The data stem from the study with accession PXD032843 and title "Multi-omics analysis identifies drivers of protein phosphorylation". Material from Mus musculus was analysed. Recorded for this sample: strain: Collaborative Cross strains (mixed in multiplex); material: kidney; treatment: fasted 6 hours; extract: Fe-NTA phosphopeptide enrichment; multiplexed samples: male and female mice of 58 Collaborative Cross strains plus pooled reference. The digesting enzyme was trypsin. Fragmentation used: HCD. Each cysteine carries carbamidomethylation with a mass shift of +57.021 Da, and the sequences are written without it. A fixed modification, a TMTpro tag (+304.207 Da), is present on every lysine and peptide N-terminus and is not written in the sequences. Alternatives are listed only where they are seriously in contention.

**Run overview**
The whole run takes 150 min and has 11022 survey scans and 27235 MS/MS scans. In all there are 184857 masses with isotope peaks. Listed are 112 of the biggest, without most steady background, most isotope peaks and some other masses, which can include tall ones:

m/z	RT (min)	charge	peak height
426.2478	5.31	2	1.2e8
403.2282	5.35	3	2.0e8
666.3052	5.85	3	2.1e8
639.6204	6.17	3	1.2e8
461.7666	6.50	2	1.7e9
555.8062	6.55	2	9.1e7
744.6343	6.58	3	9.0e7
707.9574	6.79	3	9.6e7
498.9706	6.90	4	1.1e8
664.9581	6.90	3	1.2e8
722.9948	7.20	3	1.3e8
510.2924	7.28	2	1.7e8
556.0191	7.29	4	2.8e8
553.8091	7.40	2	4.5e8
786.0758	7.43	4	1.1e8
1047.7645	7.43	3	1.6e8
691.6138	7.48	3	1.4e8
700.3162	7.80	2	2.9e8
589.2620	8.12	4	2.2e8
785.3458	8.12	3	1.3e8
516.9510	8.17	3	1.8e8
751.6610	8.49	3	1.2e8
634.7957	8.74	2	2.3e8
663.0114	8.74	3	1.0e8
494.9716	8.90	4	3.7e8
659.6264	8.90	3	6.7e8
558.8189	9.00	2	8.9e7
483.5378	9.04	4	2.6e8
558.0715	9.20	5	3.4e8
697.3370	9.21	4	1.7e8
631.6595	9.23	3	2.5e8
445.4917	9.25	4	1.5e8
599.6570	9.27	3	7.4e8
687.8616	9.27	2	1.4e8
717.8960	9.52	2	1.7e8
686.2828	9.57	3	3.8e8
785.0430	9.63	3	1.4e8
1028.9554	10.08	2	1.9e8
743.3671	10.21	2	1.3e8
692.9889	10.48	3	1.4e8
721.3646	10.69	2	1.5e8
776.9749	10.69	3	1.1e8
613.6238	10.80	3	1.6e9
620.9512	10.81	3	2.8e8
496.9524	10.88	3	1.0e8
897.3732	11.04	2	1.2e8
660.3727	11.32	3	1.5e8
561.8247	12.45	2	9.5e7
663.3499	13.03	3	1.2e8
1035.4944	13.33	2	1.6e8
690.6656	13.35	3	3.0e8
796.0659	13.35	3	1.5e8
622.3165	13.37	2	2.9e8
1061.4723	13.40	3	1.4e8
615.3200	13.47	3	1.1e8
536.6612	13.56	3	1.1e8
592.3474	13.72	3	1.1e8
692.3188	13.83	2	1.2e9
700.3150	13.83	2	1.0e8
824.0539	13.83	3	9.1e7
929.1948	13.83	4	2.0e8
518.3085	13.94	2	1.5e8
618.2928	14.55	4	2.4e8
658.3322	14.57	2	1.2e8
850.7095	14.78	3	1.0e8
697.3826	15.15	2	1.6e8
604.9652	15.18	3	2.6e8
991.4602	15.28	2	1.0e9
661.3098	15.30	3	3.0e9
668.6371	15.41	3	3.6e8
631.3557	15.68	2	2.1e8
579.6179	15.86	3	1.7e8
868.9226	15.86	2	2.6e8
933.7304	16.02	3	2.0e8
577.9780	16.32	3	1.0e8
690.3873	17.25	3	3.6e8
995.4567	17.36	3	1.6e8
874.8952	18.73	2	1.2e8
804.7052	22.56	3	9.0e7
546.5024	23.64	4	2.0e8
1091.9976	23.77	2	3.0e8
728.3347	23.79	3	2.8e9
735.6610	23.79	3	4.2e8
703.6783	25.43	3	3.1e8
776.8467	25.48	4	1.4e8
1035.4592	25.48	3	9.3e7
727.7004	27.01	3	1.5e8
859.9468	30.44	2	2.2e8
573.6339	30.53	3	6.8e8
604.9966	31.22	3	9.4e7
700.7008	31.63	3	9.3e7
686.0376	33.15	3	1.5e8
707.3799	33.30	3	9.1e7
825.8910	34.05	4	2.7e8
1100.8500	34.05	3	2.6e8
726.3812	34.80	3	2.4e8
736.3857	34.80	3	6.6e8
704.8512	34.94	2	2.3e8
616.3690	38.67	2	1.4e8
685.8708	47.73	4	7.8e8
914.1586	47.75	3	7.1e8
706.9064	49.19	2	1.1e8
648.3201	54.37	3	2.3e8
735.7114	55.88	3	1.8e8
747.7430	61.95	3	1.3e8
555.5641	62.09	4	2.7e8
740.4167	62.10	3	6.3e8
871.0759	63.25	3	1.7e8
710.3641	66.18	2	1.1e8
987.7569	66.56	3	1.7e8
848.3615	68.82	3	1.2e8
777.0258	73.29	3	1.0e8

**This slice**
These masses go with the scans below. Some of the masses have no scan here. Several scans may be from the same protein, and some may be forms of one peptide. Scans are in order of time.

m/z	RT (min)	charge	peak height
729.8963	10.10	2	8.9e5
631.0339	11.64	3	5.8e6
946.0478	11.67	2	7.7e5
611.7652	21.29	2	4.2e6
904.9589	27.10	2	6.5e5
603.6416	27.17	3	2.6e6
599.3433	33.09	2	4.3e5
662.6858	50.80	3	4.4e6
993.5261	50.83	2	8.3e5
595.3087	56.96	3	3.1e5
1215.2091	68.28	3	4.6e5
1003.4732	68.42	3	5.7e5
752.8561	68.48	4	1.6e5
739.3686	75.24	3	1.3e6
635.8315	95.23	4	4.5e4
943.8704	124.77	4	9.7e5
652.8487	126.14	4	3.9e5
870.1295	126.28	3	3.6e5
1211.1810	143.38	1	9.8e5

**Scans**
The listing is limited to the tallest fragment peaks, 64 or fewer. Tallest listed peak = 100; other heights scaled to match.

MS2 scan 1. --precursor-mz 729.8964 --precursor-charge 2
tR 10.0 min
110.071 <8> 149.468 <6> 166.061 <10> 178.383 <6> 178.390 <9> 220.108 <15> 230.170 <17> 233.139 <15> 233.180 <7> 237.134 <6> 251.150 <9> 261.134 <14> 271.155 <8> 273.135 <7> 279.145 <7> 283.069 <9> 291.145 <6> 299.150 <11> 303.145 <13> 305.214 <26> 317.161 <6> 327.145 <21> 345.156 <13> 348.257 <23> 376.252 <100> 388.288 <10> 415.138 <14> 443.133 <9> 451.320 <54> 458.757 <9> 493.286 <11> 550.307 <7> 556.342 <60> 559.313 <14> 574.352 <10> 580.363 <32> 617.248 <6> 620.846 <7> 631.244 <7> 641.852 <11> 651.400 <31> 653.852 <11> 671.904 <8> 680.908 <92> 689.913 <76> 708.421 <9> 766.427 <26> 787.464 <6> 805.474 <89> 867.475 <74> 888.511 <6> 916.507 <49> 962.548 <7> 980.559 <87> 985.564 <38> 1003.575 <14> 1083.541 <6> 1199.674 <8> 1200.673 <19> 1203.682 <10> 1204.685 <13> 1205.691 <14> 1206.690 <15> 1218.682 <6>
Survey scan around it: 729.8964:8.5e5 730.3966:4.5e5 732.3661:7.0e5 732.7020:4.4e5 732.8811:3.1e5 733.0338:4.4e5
Fragment matches: 451.320 is y(1), 580.363 is y(2), 708.421 is y(3), 805.474 is y(4), 1083.541 is y(6), 376.252 is b(1), 787.464 is y(4)-H2O, 888.511 is y(5)-H3PO4, 985.564 is y(6)-H3PO4, 493.286 is y(6)-H3PO4++, 556.342 is b(3)-H3PO4, 348.257 is a(1), 680.908 is precursor-H3PO4++, 305.214 is intact tag
Hits: {"APT[Phospho]PQEK": 0.99}
From: General transcription factor IIF subunit 1 (Gtf2f1, Q3THK3)

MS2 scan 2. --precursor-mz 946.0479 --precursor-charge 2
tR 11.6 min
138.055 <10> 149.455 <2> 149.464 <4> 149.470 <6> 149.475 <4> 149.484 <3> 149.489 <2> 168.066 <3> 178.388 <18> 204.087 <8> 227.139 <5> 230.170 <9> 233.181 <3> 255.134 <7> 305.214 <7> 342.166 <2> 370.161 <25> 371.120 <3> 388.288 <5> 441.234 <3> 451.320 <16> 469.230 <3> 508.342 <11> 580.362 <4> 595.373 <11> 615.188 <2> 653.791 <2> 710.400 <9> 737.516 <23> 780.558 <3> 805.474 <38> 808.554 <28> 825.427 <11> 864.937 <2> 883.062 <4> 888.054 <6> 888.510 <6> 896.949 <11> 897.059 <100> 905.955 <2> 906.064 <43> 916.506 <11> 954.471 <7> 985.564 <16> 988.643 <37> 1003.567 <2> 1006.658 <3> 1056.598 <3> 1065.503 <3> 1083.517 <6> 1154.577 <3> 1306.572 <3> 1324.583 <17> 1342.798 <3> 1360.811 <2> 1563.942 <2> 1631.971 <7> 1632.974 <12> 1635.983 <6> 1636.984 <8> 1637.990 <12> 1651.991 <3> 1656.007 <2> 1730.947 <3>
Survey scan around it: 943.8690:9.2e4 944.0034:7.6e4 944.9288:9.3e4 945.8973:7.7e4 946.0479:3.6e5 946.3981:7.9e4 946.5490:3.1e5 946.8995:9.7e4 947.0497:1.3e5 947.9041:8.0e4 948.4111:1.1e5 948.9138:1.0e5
Compared with scan 1, this peptide measures about 432.30 Da heavier. Recurring here: that scan's y(1), y(2) and y(4). Shifted by that mass: that scan's b(1) to 808.554 (b(2) here).
Fragment matches: 451.320 is y(1), 580.362 is y(2), 805.474 is y(4), 1154.577 is y(7), 737.516 is b(1), 808.554 is b(2), 888.510 is y(5)-H3PO4, 985.564 is y(6)-H3PO4, 1056.598 is y(7)-H3PO4, 988.643 is b(4)-H3PO4, 1342.798 is b(7)-H3PO4, 780.558 is a(2), 897.059 is precursor-H3PO4++, 305.214 is intact tag
Hits: {"KAPT[Phospho]PQEK": 0.99}
From: General transcription factor IIF subunit 1 (Gtf2f1, Q3THK3)

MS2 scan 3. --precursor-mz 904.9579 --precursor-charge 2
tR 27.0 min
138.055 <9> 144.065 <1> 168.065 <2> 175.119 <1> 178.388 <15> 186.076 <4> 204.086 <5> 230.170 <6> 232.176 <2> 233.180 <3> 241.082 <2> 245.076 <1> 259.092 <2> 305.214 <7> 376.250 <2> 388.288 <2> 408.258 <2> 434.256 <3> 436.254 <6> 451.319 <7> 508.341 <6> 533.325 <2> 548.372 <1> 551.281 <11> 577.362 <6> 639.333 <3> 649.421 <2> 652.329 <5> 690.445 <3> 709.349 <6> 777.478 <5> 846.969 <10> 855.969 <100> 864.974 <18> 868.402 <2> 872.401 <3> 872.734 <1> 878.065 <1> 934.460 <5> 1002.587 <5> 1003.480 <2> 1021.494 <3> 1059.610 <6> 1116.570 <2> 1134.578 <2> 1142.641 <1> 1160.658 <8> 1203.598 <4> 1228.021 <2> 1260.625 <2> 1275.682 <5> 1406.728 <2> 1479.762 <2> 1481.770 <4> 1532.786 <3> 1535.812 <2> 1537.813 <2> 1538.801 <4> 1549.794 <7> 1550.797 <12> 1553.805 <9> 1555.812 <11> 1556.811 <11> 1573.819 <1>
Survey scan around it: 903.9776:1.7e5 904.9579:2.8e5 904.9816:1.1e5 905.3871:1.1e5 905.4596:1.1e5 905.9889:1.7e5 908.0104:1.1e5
Fragment matches: 451.319 is y(1), 508.341 is y(2), 436.254 is b(1), 551.281 is b(2), 652.329 is b(3), 709.349 is b(4), 934.460 is b(6), 1021.494 is b(7), 1134.578 is b(8), 577.362 is y(3)-H3PO4, 690.445 is y(4)-H3PO4, 777.478 is y(5)-H3PO4, 1002.587 is y(7)-H3PO4, 1059.610 is y(8)-H3PO4, 1160.658 is y(9)-H3PO4, 1275.682 is y(10)-H3PO4, 1116.570 is b(8)-H2O, 1203.598 is b(9)-H3PO4, 1260.625 is b(10)-H3PO4, 408.258 is a(1), 855.969 is precursor-H3PO4++, 305.214 is intact tag
Hits: {"MDTGPQSLS[Phospho]GK": 0.99}
From: General transcription factor IIF subunit 1 (Gtf2f1, Q3THK3)

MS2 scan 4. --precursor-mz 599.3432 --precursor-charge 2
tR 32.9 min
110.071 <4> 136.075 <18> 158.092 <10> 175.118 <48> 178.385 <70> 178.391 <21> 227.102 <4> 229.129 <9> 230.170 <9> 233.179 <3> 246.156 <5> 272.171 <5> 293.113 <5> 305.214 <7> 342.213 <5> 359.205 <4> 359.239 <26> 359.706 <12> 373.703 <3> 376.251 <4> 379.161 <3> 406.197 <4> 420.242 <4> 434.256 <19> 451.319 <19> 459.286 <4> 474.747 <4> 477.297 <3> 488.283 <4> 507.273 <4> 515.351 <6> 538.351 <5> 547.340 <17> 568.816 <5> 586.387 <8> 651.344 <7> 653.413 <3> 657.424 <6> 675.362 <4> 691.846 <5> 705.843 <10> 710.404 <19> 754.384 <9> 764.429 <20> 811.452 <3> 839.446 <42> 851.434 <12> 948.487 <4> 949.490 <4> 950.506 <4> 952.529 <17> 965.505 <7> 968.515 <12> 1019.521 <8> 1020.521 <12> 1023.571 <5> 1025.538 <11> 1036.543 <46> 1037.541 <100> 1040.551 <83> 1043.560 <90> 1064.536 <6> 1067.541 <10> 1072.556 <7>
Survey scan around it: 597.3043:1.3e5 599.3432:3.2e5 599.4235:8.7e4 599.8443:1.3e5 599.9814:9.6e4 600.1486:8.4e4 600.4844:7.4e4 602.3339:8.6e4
Fragment matches: 175.118 is y(1), 246.156 is y(2), 359.239 is y(3), 488.283 is y(4), 651.344 is y(5), 764.429 is y(6), 434.256 is b(1), 547.340 is b(2), 710.404 is b(3), 839.446 is b(4), 952.529 is b(5), 1023.571 is b(6), 158.092 is y(1)-NH3, 229.129 is y(2)-NH3, 342.213 is y(3)-NH3, 811.452 is a(4), 406.197 is internal IYE, 136.075 is imm Y, 305.214 is intact tag
Hits: {"EIYELAR": 0.95}
From: Kynurenine/alpha-aminoadipate aminotransferase, mitochondrial (Aadat, Q9WVM8)

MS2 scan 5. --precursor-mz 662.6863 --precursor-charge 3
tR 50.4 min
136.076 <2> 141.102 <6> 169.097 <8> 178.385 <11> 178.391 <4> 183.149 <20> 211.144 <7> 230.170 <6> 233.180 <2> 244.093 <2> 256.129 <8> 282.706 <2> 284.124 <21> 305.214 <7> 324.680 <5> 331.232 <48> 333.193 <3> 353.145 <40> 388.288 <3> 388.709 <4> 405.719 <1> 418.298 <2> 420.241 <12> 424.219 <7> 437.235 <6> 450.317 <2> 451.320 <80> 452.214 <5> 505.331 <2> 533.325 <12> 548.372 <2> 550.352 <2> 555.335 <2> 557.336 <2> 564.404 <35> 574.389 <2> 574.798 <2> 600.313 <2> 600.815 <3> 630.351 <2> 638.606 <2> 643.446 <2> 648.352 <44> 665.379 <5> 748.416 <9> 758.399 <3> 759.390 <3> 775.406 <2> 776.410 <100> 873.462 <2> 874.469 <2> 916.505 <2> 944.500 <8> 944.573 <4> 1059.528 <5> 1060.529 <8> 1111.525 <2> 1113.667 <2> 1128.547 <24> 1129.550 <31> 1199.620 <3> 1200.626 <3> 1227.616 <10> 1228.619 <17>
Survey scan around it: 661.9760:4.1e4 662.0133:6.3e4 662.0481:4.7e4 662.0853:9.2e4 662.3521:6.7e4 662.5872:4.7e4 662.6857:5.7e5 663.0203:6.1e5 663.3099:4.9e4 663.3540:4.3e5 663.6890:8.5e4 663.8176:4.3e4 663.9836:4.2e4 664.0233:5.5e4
Fragment matches: 451.320 is y(1), 564.404 is y(2), 282.706 is y(2)++, 331.232 is y(3)++, 420.241 is b(1), 533.325 is b(2), 648.352 is b(3), 776.410 is b(4), 873.462 is b(5), 944.500 is b(6), 1059.528 is b(7), 643.446 is y(3)-H2O, 944.573 is y(6)-H3PO4, 758.399 is b(4)-H2O, 759.390 is b(4)-NH3, 1128.547 is b(8)-H3PO4, 1227.616 is b(9)-H3PO4, 505.331 is a(2), 748.416 is a(4), 916.505 is a(6), 141.102 is internal PA-CO, 169.097 is internal PA, 183.149 is internal PL-CO, 211.144 is internal PL, 244.093 is internal DQ, 284.124 is internal PAD, 305.214 is intact tag, 1129.550 is b(8)-H3PO4 13C
Hits: {"DLDQPADS[Phospho]VPLK": 0.99}
From: Cadherin-16 (Cdh16, O88338)

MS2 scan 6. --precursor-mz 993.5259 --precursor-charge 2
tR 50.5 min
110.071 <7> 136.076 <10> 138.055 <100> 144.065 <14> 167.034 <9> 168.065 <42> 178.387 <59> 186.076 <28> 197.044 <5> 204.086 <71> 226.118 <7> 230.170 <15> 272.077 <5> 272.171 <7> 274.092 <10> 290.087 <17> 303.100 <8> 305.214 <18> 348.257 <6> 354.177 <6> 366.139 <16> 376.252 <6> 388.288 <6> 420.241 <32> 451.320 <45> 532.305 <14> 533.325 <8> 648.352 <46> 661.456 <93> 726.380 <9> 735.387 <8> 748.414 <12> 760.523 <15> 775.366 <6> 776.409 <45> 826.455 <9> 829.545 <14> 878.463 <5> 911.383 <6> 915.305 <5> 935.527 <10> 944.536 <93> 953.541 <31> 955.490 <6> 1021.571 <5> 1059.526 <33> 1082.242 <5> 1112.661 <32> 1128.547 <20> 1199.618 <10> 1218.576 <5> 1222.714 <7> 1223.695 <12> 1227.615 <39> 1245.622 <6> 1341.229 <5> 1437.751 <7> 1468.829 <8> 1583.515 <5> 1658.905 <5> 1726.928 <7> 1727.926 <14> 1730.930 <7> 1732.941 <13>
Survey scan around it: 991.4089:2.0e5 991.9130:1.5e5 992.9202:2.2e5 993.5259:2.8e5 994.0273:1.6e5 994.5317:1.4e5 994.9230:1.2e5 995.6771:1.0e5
The same neutral mass as scan 5, at another charge and at about the same time. Recurring here: scan 5's b(1), b(2), b(3), b(4), b(7) and y(1).
Fragment matches: 451.320 is y(1), 661.456 is y(3), 760.523 is y(4), 420.241 is b(1), 533.325 is b(2), 648.352 is b(3), 776.409 is b(4), 1059.526 is b(7), 829.545 is y(5)-H3PO4, 1112.661 is y(8)-H3PO4, 1468.829 is y(11)-H3PO4, 1128.547 is b(8)-H3PO4, 1227.615 is b(9)-H3PO4, 1437.751 is b(11)-H3PO4, 748.414 is a(4), 226.118 is internal QP, 305.214 is intact tag
Hits: {"DLDQPADS[Phospho]VPLK": 0.99}
From: Cadherin-16 (Cdh16, O88338)

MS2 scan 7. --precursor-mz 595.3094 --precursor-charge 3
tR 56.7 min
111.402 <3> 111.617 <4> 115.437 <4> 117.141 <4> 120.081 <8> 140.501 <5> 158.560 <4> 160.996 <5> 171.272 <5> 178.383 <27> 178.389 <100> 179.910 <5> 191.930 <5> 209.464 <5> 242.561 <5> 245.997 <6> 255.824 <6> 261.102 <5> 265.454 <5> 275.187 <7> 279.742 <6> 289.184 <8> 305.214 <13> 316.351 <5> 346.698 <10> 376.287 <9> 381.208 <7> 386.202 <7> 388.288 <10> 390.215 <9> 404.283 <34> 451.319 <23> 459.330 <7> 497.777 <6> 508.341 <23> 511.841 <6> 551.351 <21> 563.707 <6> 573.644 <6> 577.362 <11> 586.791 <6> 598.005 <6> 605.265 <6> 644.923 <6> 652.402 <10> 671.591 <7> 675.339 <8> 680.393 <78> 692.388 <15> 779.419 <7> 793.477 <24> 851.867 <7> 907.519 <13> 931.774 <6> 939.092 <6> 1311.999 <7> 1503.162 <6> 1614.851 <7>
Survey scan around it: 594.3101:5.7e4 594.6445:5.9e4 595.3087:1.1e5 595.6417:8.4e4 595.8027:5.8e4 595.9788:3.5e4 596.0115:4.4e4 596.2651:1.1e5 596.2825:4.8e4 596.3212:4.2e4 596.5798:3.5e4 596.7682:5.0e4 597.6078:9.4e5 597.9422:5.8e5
Fragment matches: 451.319 is y(1), 508.341 is y(2), 675.339 is y(3), 404.283 is b(1), 551.351 is b(2), 680.393 is b(3), 793.477 is b(4), 907.519 is b(5), 577.362 is y(3)-H3PO4, 289.184 is y(3)-H3PO4++, 692.388 is y(4)-H3PO4, 346.698 is y(4)-H3PO4++, 779.419 is y(5)-H3PO4, 390.215 is y(5)-H3PO4++, 376.287 is a(1), 652.402 is a(3), 120.081 is imm F, 305.214 is intact tag
Hits: {"VFELNSDS[Phospho]GK": 0.99}
From: BSD domain-containing protein 1 (Bsdc1, Q80Y55)

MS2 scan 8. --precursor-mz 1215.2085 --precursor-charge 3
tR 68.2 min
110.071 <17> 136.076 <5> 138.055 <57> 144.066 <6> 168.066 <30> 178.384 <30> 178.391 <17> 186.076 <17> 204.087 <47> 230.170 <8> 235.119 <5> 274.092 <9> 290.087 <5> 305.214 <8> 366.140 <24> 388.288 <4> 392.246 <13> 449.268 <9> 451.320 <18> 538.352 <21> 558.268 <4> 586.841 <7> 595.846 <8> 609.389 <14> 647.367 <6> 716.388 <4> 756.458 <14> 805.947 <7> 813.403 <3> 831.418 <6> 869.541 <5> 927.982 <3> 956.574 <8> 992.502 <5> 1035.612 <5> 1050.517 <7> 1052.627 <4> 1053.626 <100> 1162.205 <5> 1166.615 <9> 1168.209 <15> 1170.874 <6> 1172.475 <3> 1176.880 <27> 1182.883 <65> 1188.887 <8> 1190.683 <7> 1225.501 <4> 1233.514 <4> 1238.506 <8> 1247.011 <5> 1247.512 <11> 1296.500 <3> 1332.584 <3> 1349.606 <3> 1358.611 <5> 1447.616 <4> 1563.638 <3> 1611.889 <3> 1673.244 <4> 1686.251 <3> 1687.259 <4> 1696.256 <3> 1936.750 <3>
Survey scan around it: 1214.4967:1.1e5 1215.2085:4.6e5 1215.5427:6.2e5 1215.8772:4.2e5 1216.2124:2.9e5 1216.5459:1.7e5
Fragment matches: 451.320 is y(1), 538.352 is y(2), 609.389 is y(3), 756.458 is y(4), 869.541 is y(5), 956.574 is y(6), 1053.626 is y(7), 1190.683 is y(8), 595.846 is y(8)++, 805.947 is y(12)++, 927.982 is y(14)++, 992.502 is y(15)++, 392.246 is b(1), 449.268 is b(2), 647.367 is b(4), 1172.475 is b(8), 1035.612 is y(7)-H2O, 586.841 is y(8)-H2O++, 1349.606 is y(21)-NH3++, 716.388 is b(5)-H3PO4, 831.418 is b(6)-H3PO4, 1332.584 is b(10)-H3PO4, 1447.616 is b(11)-H3PO4, 1247.011 is b(20)-H3PO4++, 110.071 is imm H, 136.076 is imm Y, 305.214 is intact tag, 1247.512 is b(20)-H3PO4++ 13C
Hits: {"SGPTS[Phospho]DNEEEDDEEDGSYLHPSLFASK": 0.95}
From: Splicing factor, suppressor of white-apricot homolog (Sfswap, Q3USH5)

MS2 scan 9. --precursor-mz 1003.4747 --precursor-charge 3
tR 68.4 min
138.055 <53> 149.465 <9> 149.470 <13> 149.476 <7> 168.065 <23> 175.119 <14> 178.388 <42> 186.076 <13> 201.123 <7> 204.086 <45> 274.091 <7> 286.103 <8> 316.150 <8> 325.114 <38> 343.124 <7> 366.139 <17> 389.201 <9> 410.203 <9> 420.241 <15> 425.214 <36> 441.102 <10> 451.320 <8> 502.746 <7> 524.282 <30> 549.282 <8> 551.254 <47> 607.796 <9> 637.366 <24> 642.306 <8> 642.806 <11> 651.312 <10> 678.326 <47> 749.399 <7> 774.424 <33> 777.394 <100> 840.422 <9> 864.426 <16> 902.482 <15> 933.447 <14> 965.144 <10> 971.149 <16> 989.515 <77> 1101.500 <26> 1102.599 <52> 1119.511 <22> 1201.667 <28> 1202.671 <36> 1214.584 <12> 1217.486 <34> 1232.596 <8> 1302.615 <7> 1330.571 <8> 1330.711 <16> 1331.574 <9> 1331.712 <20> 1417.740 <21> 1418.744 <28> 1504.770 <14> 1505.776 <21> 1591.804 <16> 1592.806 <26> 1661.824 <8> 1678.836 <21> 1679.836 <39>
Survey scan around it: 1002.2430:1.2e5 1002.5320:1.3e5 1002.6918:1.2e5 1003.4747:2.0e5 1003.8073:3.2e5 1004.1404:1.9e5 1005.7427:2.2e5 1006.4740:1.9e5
Fragment matches: 175.119 is y(1), 425.214 is y(3), 524.282 is y(4), 637.366 is y(5), 774.424 is y(6), 902.482 is y(7), 989.515 is y(8), 1102.599 is y(9), 1201.667 is y(10), 1330.711 is y(11), 1417.740 is y(12), 1504.770 is y(13), 1591.804 is y(14), 1678.836 is y(15), 420.241 is b(1), 549.282 is b(2), 678.326 is b(3), 777.394 is b(4), 864.426 is b(5), 1217.486 is b(8), 1330.571 is b(9), 1661.824 is y(15)-NH3, 933.447 is b(6)-H3PO4, 1119.511 is b(8)-H3PO4, 1232.596 is b(9)-H3PO4, 749.399 is a(4), 201.123 is internal IS, 316.150 is internal EVS, 441.102 is internal SS[Phospho]AD, 1202.671 is y(10) 13C, 1331.574 is b(9) 13C, 1331.712 is y(11) 13C, 1418.744 is y(12) 13C, 1505.776 is y(13) 13C, 1592.806 is y(14) 13C, 1679.836 is y(15) 13C
Hits: {"DEEVSS[Phospho]ADISSSSEVISQHLVSYR": 0.95}
From: Nucleoprotein TPR (Tpr, F6ZDS4)

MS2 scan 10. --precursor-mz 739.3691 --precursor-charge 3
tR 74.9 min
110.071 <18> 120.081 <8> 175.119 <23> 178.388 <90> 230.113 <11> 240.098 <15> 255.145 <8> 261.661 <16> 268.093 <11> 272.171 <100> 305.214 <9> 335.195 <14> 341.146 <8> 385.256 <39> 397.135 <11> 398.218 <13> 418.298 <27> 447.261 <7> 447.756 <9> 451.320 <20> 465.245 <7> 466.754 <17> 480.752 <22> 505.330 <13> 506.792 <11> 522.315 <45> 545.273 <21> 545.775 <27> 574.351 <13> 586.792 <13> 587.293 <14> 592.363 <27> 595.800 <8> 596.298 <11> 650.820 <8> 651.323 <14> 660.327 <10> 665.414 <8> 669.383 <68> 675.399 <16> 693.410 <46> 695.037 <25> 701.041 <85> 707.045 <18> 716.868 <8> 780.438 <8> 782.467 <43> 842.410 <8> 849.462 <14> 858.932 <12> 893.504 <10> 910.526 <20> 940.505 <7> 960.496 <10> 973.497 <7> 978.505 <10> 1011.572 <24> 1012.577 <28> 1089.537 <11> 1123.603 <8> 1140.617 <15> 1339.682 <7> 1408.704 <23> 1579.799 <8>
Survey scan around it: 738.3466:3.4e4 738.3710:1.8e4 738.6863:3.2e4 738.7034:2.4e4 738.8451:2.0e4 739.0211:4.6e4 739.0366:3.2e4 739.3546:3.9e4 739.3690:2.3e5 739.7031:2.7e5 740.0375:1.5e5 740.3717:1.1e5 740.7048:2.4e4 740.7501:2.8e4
Fragment matches: 175.119 is y(1), 272.171 is y(2), 385.256 is y(3), 522.315 is y(4), 261.661 is y(4)++, 669.383 is y(5), 335.195 is y(5)++, 782.467 is y(6), 910.526 is y(7), 1011.572 is y(8), 1140.617 is y(9), 418.298 is b(1), 505.330 is b(2), 592.363 is b(3), 693.410 is b(4), 780.438 is b(5), 255.145 is y(2)-NH3, 893.504 is y(7)-NH3, 574.351 is b(3)-H2O, 675.399 is b(4)-H2O, 849.462 is b(6)-H3PO4, 978.505 is b(7)-H3PO4, 665.414 is a(4), 230.113 is internal TQ, 398.218 is internal LFH, 110.071 is imm H, 120.081 is imm F, 305.214 is intact tag, 1012.577 is y(8) 13C
Hits: {"LSSTSS[Phospho]EETQLFHIPR": 0.85, "LSSTS[Phospho]SEETQLFHIPR": 0.10}
From: Prominin-2 (Prom2, Q3UUY6)

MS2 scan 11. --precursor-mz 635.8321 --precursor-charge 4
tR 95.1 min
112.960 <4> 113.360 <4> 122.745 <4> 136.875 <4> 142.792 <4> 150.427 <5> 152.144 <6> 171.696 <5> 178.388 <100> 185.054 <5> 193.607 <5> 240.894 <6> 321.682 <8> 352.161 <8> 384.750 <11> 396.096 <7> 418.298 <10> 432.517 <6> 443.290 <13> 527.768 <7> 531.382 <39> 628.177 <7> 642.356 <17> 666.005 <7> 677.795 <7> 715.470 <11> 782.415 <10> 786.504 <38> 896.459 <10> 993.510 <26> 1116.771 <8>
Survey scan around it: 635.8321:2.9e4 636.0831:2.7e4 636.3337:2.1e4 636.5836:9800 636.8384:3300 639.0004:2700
Fragment matches: 642.356 is y(6), 321.682 is y(6)++, 418.298 is b(1), 531.382 is b(2), 715.470 is b(4), 786.504 is b(5), 782.415 is y(8)-H3PO4, 896.459 is y(9)-H3PO4, 993.510 is y(10)-H3PO4
Hits: {"LIPSAVATGTFSPNAS[Phospho]PGAEIR": 0.90}
From: Serine/threonine-protein kinase N1 (Pkn1, P70268)

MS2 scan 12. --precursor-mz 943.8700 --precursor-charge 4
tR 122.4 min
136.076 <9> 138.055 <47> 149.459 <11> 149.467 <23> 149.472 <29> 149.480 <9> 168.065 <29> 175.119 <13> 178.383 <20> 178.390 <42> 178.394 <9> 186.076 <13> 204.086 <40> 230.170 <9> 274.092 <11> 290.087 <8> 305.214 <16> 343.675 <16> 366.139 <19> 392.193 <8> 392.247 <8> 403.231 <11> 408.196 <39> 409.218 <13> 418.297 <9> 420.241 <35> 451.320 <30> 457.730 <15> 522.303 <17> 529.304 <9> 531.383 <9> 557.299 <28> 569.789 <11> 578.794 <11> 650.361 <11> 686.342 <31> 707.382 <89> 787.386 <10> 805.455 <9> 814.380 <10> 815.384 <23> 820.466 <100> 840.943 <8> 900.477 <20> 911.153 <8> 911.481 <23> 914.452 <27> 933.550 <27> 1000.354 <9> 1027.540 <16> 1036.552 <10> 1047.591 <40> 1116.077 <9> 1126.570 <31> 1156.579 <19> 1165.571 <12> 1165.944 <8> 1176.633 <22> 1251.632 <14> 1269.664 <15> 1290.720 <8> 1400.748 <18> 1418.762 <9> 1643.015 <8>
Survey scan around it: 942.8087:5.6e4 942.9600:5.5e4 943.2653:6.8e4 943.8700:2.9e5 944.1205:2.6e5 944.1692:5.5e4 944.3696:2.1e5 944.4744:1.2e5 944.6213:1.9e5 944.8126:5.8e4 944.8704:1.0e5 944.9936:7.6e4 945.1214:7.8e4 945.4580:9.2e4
Fragment matches: nothing assigned
Hits: unassigned

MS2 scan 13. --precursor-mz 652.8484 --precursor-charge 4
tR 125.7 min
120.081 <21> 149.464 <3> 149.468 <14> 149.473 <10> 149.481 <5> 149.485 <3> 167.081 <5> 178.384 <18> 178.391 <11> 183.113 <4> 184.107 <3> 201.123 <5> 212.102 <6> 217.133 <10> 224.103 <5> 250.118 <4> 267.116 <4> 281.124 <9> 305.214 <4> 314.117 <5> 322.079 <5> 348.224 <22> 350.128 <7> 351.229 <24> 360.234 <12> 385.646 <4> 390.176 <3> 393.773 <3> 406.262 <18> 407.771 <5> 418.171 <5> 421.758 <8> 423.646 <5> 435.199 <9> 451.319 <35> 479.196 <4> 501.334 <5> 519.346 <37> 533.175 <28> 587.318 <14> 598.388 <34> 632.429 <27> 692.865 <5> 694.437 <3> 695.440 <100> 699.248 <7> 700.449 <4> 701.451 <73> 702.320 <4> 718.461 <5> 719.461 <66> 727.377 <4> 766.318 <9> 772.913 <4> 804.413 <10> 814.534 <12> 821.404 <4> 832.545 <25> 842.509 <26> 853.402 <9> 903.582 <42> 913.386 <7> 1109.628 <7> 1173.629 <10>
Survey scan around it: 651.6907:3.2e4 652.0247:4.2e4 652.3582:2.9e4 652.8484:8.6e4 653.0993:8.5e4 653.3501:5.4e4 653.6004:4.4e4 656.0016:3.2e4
Fragment matches: 451.319 is y(1), 598.388 is y(2), 695.440 is y(3), 348.224 is y(3)++, 842.509 is y(4), 421.758 is y(4)++, 1173.629 is y(7), 587.318 is y(7)++, 692.865 is y(9)++, 853.402 is y(12)++, 406.262 is b(1), 519.346 is b(2), 632.429 is b(3), 719.461 is b(4), 832.545 is b(5), 903.582 is b(6), 1109.628 is y(7)-CH4SO, 727.377 is y(10)-H3PO4++, 804.413 is y(12)-H3PO4++, 821.404 is y(12)-CH4SO++, 501.334 is b(2)-H2O, 701.451 is b(4)-H2O, 814.534 is b(5)-H2O, 183.113 is internal IS-H2O, 184.107 is internal PN-CO, 201.123 is internal IS, 212.102 is internal PN, 322.079 is internal PGS[Phospho], 479.196 is internal PSM[Oxidation]F, 533.175 is internal PGS[Phospho]PN, 120.081 is imm F, 305.214 is intact tag
Hits: {"TLISLAPGS[Phospho]PNPSM[Oxidation]FPFK": 0.99}
From: Kynurenine/alpha-aminoadipate aminotransferase, mitochondrial (Aadat, Q9WVM8)

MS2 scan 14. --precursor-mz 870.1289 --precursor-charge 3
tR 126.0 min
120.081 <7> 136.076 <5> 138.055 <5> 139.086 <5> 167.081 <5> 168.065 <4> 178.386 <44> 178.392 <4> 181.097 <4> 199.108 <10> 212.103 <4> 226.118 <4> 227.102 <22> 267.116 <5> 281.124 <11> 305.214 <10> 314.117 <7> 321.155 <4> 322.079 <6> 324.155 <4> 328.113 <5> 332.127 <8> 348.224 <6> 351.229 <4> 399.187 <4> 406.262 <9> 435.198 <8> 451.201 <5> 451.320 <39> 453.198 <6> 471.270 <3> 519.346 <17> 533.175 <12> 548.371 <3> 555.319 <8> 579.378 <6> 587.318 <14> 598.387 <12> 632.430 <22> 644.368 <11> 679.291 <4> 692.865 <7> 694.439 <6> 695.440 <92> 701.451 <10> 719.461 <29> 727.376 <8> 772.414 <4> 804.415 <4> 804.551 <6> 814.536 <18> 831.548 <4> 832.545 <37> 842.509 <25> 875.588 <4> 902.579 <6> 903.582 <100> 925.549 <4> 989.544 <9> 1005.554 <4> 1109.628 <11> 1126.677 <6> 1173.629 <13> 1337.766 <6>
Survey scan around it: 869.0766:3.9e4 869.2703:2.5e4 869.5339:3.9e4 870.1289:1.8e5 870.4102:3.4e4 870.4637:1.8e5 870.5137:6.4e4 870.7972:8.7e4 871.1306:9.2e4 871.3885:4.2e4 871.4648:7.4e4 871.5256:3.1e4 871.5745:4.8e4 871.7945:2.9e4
The same neutral mass as scan 13, in a different charge state and at about the same time. The peaks in common include that scan's y(1), y(2), y(3), y(3)++, y(4), y(7), y(7)++ and y(9)++.
Fragment matches: 451.320 is y(1), 598.387 is y(2), 695.440 is y(3), 348.224 is y(3)++, 842.509 is y(4), 989.544 is y(5), 1173.629 is y(7), 587.318 is y(7)++, 692.865 is y(9)++, 406.262 is b(1), 519.346 is b(2), 632.430 is b(3), 719.461 is b(4), 832.545 is b(5), 903.582 is b(6), 925.549 is y(5)-CH4SO, 1109.628 is y(7)-CH4SO, 555.319 is y(7)-CH4SO++, 727.376 is y(10)-H3PO4++, 804.415 is y(12)-H3PO4++, 701.451 is b(4)-H2O, 814.536 is b(5)-H2O, 1126.677 is b(9)-H3PO4, 1337.766 is b(11)-H3PO4, 804.551 is a(5), 875.588 is a(6), 212.103 is internal PN, 226.118 is internal APG, 314.117 is internal PSM[Oxidation]-H2O, 322.079 is internal PGS[Phospho], 332.127 is internal PSM[Oxidation], 533.175 is internal PGS[Phospho]PN, 120.081 is imm F, 305.214 is intact tag
Hits: {"TLISLAPGS[Phospho]PNPSM[Oxidation]FPFK": 0.99}
From: Kynurenine/alpha-aminoadipate aminotransferase, mitochondrial (Aadat, Q9WVM8)

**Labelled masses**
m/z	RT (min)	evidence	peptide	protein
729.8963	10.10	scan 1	APT[Phospho]PQEK	Gtf2f1
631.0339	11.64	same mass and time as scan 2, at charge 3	KAPT[Phospho]PQEK	Gtf2f1
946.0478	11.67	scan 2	KAPT[Phospho]PQEK	Gtf2f1
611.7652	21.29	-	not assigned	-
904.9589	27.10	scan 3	MDTGPQSLS[Phospho]GK	Gtf2f1
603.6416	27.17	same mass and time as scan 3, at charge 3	MDTGPQSLS[Phospho]GK	Gtf2f1
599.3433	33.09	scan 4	EIYELAR	Aadat
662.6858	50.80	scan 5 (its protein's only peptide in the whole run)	DLDQPADS[Phospho]VPLK	Cdh16 (rests on one peptide)
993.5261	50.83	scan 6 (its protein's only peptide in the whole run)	DLDQPADS[Phospho]VPLK	Cdh16 (rests on one peptide)
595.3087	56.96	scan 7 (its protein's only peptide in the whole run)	VFELNSDS[Phospho]GK	Bsdc1 (rests on one peptide)
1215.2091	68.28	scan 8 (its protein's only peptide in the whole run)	SGPTS[Phospho]DNEEEDDEEDGSYLHPSLFASK	Sfswap (rests on one peptide)
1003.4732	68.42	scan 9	DEEVSS[Phospho]ADISSSSEVISQHLVSYR	Tpr
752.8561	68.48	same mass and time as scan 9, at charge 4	DEEVSS[Phospho]ADISSSSEVISQHLVSYR	Tpr
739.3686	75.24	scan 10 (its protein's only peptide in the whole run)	LSSTSS[Phospho]EETQLFHIPR (site uncertain)	Prom2 (rests on one peptide)
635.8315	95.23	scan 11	LIPSAVATGTFSPNAS[Phospho]PGAEIR	Pkn1
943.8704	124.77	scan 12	not assigned	-
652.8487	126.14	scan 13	TLISLAPGS[Phospho]PNPSM[Oxidation]FPFK	Aadat
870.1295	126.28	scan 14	TLISLAPGS[Phospho]PNPSM[Oxidation]FPFK	Aadat
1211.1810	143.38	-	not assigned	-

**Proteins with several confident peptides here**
- Scans 1, 2 and 3: 3 peptides of General transcription factor IIF subunit 1 (Gtf2f1, Q3THK3). These scans cover residues 328-335 and 425-435 of its 508 residues.
- Scans 4, 13 and 14: 2 peptides of Kynurenine/alpha-aminoadipate aminotransferase, mitochondrial (Aadat, Q9WVM8). These scans cover residues 32-49 and 215-221 of its 425 residues.